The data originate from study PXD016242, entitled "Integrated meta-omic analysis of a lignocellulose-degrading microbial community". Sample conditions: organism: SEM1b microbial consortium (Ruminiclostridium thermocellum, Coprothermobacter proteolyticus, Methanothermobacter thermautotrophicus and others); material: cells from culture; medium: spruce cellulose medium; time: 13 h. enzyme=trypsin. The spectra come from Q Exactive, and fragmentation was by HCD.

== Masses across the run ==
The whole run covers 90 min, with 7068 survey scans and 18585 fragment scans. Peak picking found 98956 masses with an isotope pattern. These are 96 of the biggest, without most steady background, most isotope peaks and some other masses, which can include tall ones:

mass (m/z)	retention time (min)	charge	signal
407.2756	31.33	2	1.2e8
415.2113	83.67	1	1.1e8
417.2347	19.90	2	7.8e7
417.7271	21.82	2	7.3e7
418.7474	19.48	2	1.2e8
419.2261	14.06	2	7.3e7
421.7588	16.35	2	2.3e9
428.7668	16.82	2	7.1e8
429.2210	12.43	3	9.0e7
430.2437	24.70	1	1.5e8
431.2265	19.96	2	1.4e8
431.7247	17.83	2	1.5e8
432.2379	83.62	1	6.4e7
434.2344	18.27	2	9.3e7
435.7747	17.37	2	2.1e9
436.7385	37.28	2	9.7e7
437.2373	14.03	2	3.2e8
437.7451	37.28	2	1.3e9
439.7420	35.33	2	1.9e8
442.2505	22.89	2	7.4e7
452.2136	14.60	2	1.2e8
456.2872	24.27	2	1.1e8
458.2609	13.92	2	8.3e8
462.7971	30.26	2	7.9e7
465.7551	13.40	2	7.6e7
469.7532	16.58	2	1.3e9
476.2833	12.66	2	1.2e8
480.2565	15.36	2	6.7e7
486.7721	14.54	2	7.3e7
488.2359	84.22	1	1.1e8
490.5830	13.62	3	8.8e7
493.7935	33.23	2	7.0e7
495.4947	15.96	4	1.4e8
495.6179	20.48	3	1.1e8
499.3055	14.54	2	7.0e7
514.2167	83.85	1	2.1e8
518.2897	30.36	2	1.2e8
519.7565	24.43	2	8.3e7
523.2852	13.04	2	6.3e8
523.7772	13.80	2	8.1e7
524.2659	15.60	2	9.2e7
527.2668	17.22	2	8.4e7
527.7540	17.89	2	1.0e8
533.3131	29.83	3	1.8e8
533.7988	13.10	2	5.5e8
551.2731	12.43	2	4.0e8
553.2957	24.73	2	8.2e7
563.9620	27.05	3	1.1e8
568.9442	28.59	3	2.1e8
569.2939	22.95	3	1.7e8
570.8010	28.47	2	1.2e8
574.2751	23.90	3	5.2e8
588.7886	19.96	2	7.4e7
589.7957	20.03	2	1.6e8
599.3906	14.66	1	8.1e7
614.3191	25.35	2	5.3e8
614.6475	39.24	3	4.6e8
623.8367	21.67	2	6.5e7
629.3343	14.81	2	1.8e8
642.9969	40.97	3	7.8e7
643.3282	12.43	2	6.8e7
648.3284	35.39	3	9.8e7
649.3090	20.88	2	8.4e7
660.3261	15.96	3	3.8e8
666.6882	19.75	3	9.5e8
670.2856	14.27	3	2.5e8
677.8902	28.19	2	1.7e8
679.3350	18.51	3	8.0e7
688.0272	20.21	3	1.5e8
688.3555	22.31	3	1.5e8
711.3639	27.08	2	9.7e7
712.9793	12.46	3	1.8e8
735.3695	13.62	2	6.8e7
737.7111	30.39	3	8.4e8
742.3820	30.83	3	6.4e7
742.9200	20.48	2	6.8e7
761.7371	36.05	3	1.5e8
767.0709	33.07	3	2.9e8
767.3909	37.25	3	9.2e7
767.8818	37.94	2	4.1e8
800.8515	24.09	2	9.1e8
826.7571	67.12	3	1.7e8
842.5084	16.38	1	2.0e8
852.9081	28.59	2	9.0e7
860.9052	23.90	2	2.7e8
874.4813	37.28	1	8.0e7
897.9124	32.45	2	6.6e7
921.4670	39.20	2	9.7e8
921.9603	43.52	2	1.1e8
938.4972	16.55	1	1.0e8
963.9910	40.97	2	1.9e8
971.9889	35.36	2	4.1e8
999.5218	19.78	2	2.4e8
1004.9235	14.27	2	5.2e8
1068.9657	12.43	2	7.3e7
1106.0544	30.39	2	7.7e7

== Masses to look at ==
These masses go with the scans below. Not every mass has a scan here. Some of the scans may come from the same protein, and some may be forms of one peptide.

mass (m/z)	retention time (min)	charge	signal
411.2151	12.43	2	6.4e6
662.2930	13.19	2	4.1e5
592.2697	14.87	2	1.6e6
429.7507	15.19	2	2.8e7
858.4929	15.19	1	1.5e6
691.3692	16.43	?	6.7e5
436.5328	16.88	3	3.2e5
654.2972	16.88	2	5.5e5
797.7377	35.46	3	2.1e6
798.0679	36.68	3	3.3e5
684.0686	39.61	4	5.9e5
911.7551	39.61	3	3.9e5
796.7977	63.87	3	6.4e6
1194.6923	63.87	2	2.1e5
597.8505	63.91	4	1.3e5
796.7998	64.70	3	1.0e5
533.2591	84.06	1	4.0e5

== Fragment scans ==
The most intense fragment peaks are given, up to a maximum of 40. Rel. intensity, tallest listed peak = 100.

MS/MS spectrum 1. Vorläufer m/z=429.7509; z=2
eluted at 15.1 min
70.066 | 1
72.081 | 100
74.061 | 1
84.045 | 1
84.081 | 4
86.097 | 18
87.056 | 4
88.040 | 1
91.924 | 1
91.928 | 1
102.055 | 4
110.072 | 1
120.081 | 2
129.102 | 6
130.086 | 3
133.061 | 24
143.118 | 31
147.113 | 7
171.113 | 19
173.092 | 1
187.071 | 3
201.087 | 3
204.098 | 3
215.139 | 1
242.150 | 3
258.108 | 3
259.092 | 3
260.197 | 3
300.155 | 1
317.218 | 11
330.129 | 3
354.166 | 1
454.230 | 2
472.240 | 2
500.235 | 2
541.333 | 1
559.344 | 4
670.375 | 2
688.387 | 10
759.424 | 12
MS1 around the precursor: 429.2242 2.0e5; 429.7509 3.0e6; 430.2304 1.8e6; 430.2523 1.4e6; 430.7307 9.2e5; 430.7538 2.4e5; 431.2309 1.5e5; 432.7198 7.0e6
Likeliest peptide: VAEEIGLK
Match confidence: 0.85
Runners-up: none
Matched peaks: 147.11 y1, 260.20 y2, 317.22 y3, 559.34 y5, 688.39 y6, 759.42 y7, 171.11 b2, 300.16 b3, 129.10 y1-H2O, 130.09 y1-NH3, 541.33 y5-H2O, 670.38 y6-H2O, 143.12 a2, 173.09 int AE-CO, 201.09 int AE, 259.09 int EE, 330.13 int AEE, 72.08 immonium V, 84.05 immonium E-H2O, 84.08 immonium K-NH3, 86.10 immonium L/I, 102.06 immonium E

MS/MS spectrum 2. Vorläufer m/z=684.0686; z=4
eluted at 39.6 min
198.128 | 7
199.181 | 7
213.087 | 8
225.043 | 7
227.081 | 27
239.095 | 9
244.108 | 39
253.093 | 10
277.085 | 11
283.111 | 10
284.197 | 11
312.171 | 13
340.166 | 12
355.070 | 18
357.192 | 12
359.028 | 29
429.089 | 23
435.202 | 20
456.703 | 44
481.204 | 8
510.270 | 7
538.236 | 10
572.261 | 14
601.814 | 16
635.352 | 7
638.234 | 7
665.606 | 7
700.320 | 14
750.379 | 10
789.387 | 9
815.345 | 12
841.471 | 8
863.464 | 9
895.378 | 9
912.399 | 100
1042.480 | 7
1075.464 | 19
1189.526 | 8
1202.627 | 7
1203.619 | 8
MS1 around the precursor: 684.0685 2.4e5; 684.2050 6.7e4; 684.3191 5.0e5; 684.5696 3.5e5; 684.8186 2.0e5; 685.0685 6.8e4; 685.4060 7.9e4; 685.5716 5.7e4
Likeliest peptide: WGIIGLIHDLDYEMYPDQHC[Carbamidomethyl]QK isolated at M+2
Match confidence: 0.90
Runners-up: none
Matched peaks: 435.20 y3, 572.26 y4, 700.32 y5, 815.35 y6, 912.40 y7, 456.70 y7++, 1075.46 y8, 538.24 y8++, 244.11 b2, 357.19 b3, 895.38 y7-NH3, 213.09 int PD, 253.09 int HD, 284.20 int GII, 481.20 int HDLD, 638.23 int PDQHC[Carbamidomethyl]

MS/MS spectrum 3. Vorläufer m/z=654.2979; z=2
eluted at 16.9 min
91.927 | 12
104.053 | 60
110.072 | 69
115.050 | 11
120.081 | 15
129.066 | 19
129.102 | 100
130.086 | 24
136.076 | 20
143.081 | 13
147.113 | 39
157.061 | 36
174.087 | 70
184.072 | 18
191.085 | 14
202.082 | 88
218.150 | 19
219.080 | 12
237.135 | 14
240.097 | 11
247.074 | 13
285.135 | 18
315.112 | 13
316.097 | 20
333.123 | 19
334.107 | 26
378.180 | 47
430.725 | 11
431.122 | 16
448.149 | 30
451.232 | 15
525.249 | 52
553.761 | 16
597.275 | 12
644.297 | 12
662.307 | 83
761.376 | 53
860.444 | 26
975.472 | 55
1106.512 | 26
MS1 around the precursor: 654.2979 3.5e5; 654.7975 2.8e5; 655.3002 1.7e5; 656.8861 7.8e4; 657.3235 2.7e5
Likeliest peptide: NSMDVVHFC[Carbamidomethyl]AK
Match confidence: 0.99
Runners-up: none
Matched peaks: 147.11 y1, 218.15 y2, 378.18 y3, 525.25 y4, 662.31 y5, 761.38 y6, 860.44 y7, 430.73 y7++, 975.47 y8, 1106.51 y9, 553.76 y9++, 597.28 y10++, 202.08 b2, 333.12 b3, 448.15 b4, 129.10 y1-H2O, 130.09 y1-NH3, 184.07 b2-H2O, 315.11 b3-H2O, 316.10 b3-NH3, 431.12 b4-NH3, 174.09 a2, 191.09 int SM-CO, 219.08 int SM, 237.14 int VH, 247.07 int MD, 285.14 int HF, 334.11 int SMD, 451.23 int DVVH, 104.05 immonium M, 110.07 immonium H, 120.08 immonium F

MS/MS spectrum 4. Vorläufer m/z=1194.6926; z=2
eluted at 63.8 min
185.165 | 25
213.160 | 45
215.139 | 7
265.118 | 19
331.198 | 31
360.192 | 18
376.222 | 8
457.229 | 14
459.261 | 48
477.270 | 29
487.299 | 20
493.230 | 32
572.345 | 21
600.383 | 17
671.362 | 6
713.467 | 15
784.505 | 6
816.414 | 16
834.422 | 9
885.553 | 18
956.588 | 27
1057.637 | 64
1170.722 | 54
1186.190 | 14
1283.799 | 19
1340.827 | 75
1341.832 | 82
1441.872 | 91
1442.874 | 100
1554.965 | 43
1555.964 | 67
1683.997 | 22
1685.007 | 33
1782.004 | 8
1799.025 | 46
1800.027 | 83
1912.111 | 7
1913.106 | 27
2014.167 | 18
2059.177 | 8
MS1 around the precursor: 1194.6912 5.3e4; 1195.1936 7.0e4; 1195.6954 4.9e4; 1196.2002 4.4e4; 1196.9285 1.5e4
Likeliest peptide: VLYTIDELTGLITATALLRPSK
Match confidence: 0.99
Runners-up: none
Matched peaks: 331.20 y3, 487.30 y4, 600.38 y5, 713.47 y6, 784.51 y7, 885.55 y8, 956.59 y9, 1057.64 y10, 1170.72 y11, 1283.80 y12, 1340.83 y13, 1441.87 y14, 1554.97 y15, 1684.00 y16, 1799.03 y17, 1912.11 y18, 213.16 b2, 376.22 b3, 477.27 b4, 834.42 b7, 1782.00 y17-NH3, 459.26 b4-H2O, 572.35 b5-H2O, 816.41 b7-H2O, 185.17 a2, 215.14 int TI, 265.12 int YT, 493.23 int YTID, 1341.83 y13 isotope, 1442.87 y14 isotope, 1555.96 y15 isotope, 1685.01 y16 isotope, 1800.03 y17 isotope

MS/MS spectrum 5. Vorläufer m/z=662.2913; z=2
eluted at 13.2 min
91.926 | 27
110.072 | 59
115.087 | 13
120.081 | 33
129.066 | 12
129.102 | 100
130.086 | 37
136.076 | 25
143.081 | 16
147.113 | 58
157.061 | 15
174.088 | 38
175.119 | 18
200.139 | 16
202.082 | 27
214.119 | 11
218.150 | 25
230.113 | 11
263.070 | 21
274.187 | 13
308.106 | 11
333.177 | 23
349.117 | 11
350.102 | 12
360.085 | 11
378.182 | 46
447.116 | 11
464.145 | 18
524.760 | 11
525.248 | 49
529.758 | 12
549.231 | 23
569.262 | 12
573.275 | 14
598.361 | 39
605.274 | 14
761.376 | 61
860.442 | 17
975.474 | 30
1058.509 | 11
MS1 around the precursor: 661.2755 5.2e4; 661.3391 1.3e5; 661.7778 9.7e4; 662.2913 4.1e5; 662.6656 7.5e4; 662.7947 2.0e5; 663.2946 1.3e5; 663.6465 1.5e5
Relative to scan 3, the neutral mass is about 15.99 Da heavier. Recurring here: that scan's b2, y1, y2, y3, y4, y6, y7 and y8. Moved by the same mass, divided by the ion's charge: that scan's b3 to 349.12, b4 to 464.15, y10++ to 605.27.
Likeliest peptide: NSM[Oxidation]DVVHFC[Carbamidomethyl]AK
Match confidence: 0.90
Runners-up: none
Matched peaks: 147.11 y1, 218.15 y2, 378.18 y3, 525.25 y4, 761.38 y6, 860.44 y7, 975.47 y8, 605.27 y10++, 202.08 b2, 349.12 b3, 464.15 b4, 129.10 y1-H2O, 130.09 y1-NH3, 200.14 y2-H2O, 1058.51 y9-CH4SO, 573.28 y10-CH4SO++, 447.12 b4-NH3, 174.09 a2, 263.07 int M[Oxidation]D, 308.11 int FC[Carbamidomethyl], 350.10 int SM[Oxidation]D, 110.07 immonium H, 120.08 immonium F

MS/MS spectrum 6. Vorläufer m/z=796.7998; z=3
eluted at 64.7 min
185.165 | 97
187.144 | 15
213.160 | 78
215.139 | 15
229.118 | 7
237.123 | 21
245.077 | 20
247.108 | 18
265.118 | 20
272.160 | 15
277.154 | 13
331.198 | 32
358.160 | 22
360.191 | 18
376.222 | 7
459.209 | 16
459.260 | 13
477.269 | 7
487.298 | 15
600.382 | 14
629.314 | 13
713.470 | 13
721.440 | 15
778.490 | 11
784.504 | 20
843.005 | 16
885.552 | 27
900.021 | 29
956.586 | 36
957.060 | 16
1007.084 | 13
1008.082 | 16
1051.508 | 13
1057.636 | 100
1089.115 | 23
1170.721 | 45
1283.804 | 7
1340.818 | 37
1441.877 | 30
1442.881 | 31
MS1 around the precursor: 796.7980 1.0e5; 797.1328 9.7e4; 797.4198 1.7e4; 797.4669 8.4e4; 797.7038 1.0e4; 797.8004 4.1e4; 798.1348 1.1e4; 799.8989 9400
Same neutral mass as scan 4, in a different charge state. Recurring here: that scan's y7, y8, y9, y10, y11, y12, y13 and y14.
Likeliest peptide: VLYTIDELTGLITATALLRPSK
Match confidence: 0.99
Runners-up: none
Matched peaks: 331.20 y3, 487.30 y4, 600.38 y5, 713.47 y6, 784.50 y7, 885.55 y8, 956.59 y9, 1057.64 y10, 1170.72 y11, 1283.80 y12, 1340.82 y13, 1441.88 y14, 721.44 y14++, 900.02 y17++, 1007.08 y19++, 213.16 b2, 376.22 b3, 477.27 b4, 459.26 b4-H2O, 185.17 a2, 187.14 int TI-CO, 215.14 int TI, 229.12 int ID, 237.12 int YT-CO, 245.08 int DE, 247.11 int YT-H2O, 265.12 int YT, 272.16 int LTG, 277.15 int LY, 358.16 int IDE, 459.21 int TIDE, 1442.88 y14 isotope

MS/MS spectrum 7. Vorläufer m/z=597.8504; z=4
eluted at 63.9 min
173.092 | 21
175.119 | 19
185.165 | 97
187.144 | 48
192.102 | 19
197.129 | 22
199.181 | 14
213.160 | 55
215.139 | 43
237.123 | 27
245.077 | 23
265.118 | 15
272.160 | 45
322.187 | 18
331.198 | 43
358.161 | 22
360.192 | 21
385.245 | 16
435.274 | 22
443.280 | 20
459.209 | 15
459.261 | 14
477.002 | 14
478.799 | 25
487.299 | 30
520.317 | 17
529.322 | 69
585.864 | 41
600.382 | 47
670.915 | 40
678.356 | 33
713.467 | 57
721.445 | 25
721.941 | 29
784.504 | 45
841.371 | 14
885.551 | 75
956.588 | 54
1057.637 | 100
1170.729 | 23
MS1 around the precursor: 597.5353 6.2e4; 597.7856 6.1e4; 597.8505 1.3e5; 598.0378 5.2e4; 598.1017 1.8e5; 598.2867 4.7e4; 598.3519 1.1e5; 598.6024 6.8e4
The same neutral mass as scan 4, at another charge and at about the same time. Shared peaks include scan 4's y4, y5, y6, y7, y8, y9, y10 and y11.
Likeliest peptide: VLYTIDELTGLITATALLRPSK
Match confidence: 0.99
Runners-up: none
Matched peaks: 331.20 y3, 487.30 y4, 600.38 y5, 713.47 y6, 784.50 y7, 885.55 y8, 443.28 y8++, 956.59 y9, 478.80 y9++, 1057.64 y10, 529.32 y10++, 1170.73 y11, 585.86 y11++, 670.92 y13++, 721.45 y14++, 213.16 b2, 520.32 y10-H2O++, 459.26 b4-H2O, 185.17 a2, 173.09 int TA, 187.14 int TI-CO, 197.13 int TI-H2O, 215.14 int TI, 237.12 int YT-CO, 245.08 int DE, 265.12 int YT, 272.16 int LTG, 358.16 int IDE, 385.25 int LTGL, 459.21 int TIDE, 721.94 y14++ isotope

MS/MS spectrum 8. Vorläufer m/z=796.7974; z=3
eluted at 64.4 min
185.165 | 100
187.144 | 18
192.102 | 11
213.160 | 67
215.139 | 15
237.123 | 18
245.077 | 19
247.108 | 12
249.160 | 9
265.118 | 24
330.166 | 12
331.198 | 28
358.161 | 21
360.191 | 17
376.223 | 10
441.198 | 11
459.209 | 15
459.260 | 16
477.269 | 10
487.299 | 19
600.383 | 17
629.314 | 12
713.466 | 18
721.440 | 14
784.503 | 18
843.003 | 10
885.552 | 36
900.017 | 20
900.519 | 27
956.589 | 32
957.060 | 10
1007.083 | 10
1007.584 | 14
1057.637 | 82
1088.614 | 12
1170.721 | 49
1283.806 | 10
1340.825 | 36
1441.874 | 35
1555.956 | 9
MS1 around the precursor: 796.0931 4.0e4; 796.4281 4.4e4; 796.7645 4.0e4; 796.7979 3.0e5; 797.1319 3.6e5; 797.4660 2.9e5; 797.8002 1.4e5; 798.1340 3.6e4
Same neutral mass as scan 4, in a different charge state. Recurring here: that scan's y7, y8, y9, y10, y11, y12, y13 and y14.
Likeliest peptide: VLYTIDELTGLITATALLRPSK
Match confidence: 0.99
Runners-up: none
Matched peaks: 331.20 y3, 487.30 y4, 600.38 y5, 713.47 y6, 784.50 y7, 885.55 y8, 956.59 y9, 1057.64 y10, 1170.72 y11, 1283.81 y12, 1340.83 y13, 1441.87 y14, 721.44 y14++, 900.02 y17++, 1007.08 y19++, 1088.61 y20++, 213.16 b2, 376.22 b3, 477.27 b4, 459.26 b4-H2O, 185.17 a2, 187.14 int TI-CO, 215.14 int TI, 237.12 int YT-CO, 245.08 int DE, 247.11 int YT-H2O, 265.12 int YT, 330.17 int TID, 358.16 int IDE, 459.21 int TIDE, 900.52 y17++ isotope, 1007.58 y19++ isotope

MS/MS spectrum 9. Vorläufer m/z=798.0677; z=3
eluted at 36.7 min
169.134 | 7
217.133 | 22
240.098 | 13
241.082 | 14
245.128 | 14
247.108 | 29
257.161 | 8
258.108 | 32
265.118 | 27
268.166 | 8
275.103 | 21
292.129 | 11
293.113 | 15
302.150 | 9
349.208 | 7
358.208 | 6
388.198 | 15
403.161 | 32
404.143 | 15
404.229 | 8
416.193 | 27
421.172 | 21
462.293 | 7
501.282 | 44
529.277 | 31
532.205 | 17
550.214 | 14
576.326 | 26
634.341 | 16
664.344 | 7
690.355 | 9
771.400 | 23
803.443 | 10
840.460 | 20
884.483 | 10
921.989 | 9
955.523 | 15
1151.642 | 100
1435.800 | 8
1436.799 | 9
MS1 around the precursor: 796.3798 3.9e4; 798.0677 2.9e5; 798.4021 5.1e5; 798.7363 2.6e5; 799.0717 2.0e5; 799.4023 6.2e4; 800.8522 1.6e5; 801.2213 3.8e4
Likeliest peptide: EYQQ[Deamidated]YPFGGGIPVAIHGDITTK
Match confidence: 0.85
Runners-up: none
Matched peaks: 349.21 y3, 462.29 y4, 634.34 y6, 771.40 y7, 884.48 y8, 955.52 y9, 1151.64 y11, 576.33 y11++, 1435.80 y15, 840.46 y17++, 921.99 y18++, 293.11 b2, 421.17 b3, 550.21 b4, 275.10 b2-H2O, 403.16 b3-H2O, 404.14 b3-NH3, 532.21 b4-H2O, 265.12 a2, 217.13 int PF-CO, 245.13 int PF, 258.11 int QQ[Deamidated], 268.17 int GIP, 292.13 int YQ, 302.15 int PFG, 416.19 int PFGGG, 529.28 int PFGGGI, 1436.80 y15 isotope

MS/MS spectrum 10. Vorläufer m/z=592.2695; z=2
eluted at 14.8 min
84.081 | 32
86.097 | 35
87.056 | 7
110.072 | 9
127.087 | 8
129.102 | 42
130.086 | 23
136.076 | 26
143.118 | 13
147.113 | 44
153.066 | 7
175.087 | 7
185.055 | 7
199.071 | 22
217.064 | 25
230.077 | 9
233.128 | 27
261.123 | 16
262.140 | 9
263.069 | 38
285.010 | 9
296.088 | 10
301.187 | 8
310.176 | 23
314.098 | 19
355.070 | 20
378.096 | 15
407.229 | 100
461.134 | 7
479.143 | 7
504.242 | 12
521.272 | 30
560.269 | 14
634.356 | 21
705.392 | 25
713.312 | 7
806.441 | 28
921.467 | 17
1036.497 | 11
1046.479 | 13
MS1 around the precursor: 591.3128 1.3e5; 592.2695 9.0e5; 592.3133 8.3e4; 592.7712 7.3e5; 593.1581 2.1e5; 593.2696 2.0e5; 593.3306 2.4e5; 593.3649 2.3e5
Likeliest peptide: M[Oxidation]DDTALNPYK
Match confidence: 0.99
Runners-up: none
Matched peaks: 147.11 y1, 310.18 y2, 407.23 y3, 521.27 y4, 634.36 y5, 705.39 y6, 806.44 y7, 921.47 y8, 1036.50 y9, 263.07 b2, 378.10 b3, 479.14 b4, 129.10 y1-H2O, 130.09 y1-NH3, 504.24 y4-NH3, 199.07 b2-CH4SO, 314.10 b3-CH4SO, 461.13 b4-H2O, 713.31 b7-CH4SO, 560.27 parent-CH4SO++, 233.13 int PY-CO, 261.12 int PY, 84.08 immonium K-NH3, 86.10 immonium L/I, 87.06 immonium N, 136.08 immonium Y

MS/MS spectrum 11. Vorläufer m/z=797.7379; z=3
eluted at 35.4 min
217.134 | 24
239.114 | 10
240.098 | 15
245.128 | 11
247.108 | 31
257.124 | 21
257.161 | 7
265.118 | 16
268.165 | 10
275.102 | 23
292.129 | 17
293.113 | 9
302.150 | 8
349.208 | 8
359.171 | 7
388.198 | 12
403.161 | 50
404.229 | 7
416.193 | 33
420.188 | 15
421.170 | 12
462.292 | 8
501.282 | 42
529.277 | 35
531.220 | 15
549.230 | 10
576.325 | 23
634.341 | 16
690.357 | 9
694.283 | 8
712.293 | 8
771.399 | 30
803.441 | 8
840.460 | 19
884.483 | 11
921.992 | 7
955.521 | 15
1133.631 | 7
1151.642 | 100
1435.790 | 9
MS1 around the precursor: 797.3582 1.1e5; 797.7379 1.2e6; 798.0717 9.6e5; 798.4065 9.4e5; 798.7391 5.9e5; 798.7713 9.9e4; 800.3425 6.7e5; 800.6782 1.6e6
Relative to scan 9, the neutral mass is about 0.99 Da lighter. Recurring here: that scan's y7, y8, y9, y11, y11++, y15, y17++ and y18++. Shifted by that mass: scan 9's b4 to 549.23.
Likeliest peptide: EYQQYPFGGGIPVAIHGDITTK
Match confidence: 0.99
Runners-up: none
Matched peaks: 349.21 y3, 462.29 y4, 634.34 y6, 771.40 y7, 884.48 y8, 955.52 y9, 1151.64 y11, 576.33 y11++, 1435.79 y15, 840.46 y17++, 921.99 y18++, 293.11 b2, 421.17 b3, 549.23 b4, 712.29 b5, 1133.63 y11-H2O, 275.10 b2-H2O, 403.16 b3-H2O, 531.22 b4-H2O, 694.28 b5-H2O, 265.12 a2, 217.13 int PF-CO, 245.13 int PF, 257.12 int QQ, 268.17 int GIP, 292.13 int YQ, 302.15 int PFG, 359.17 int PFGG, 416.19 int PFGGG, 420.19 int YQQ, 529.28 int PFGGGI

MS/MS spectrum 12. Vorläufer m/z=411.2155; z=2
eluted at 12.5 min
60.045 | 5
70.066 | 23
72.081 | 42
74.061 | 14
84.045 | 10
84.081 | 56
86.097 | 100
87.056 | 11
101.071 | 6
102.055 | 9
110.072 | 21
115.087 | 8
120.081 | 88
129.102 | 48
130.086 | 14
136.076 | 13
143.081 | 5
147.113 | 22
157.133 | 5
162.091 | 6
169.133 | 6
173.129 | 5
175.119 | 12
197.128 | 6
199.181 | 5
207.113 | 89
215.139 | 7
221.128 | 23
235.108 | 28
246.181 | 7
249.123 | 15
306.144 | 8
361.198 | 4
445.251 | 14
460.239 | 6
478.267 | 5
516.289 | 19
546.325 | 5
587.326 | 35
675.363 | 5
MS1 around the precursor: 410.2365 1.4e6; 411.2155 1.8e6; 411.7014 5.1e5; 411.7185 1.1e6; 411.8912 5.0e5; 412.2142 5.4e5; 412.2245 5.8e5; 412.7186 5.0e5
Likeliest peptide: SFAAGVNR
Match confidence: 0.90
Runners-up: none
Matched peaks: 175.12 y1, 445.25 y4, 516.29 y5, 587.33 y6, 235.11 b2, 306.14 b3, 60.05 a1, 207.11 a2, 115.09 int AA-CO, 143.08 int AA, 72.08 immonium V, 87.06 immonium N, 120.08 immonium F

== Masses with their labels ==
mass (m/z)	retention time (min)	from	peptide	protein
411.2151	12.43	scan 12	SFAAGVNR	Metal dependent phosphohydrolase (F4LWJ8)
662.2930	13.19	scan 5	NSM[Oxidation]DVVHFC[Carbamidomethyl]AK	mtrE
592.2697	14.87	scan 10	M[Oxidation]DDTALNPYK	dcd
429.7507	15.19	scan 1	VAEEIGLK	Metal dependent phosphohydrolase (F4LWJ8)
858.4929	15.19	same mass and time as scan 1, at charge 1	VAEEIGLK	Metal dependent phosphohydrolase (F4LWJ8)
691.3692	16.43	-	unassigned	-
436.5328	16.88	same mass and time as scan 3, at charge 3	NSMDVVHFC[Carbamidomethyl]AK	mtrE
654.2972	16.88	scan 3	NSMDVVHFC[Carbamidomethyl]AK	mtrE
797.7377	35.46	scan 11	EYQQYPFGGGIPVAIHGDITTK	mtrE
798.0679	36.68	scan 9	EYQQ[Deamidated]YPFGGGIPVAIHGDITTK	mtrE
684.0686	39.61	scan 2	WGIIGLIHDLDYEMYPDQHC[Carbamidomethyl]QK isolated at M+2	Metal dependent phosphohydrolase (F4LWJ8)
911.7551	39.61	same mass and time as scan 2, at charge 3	WGIIGLIHDLDYEMYPDQHC[Carbamidomethyl]QK isolated at M+2	Metal dependent phosphohydrolase (F4LWJ8)
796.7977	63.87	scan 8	VLYTIDELTGLITATALLRPSK	Metal dependent phosphohydrolase (F4LWJ8)
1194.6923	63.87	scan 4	VLYTIDELTGLITATALLRPSK	Metal dependent phosphohydrolase (F4LWJ8)
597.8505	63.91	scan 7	VLYTIDELTGLITATALLRPSK	Metal dependent phosphohydrolase (F4LWJ8)
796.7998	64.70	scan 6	VLYTIDELTGLITATALLRPSK	Metal dependent phosphohydrolase (F4LWJ8)
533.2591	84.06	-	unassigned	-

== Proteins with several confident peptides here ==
- Scans 1, 2, 4, 6, 7, 8 and 12: 4 peptides of Metal dependent phosphohydrolase (TEPIRE1_0773, F4LWJ8, Tepidanaerobacter acetatoxydans). These scans cover residues 50-71, 109-130, 148-155 and 183-190 of its 193 residues.
- Scans 3, 5, 9 and 11: 2 peptides of Tetrahydromethanopterin S-methyltransferase subunit E (mtrE, O27231, Methanothermobacter thermautotrophicus). These scans cover residues 195-216 and 223-233 of its 295 residues.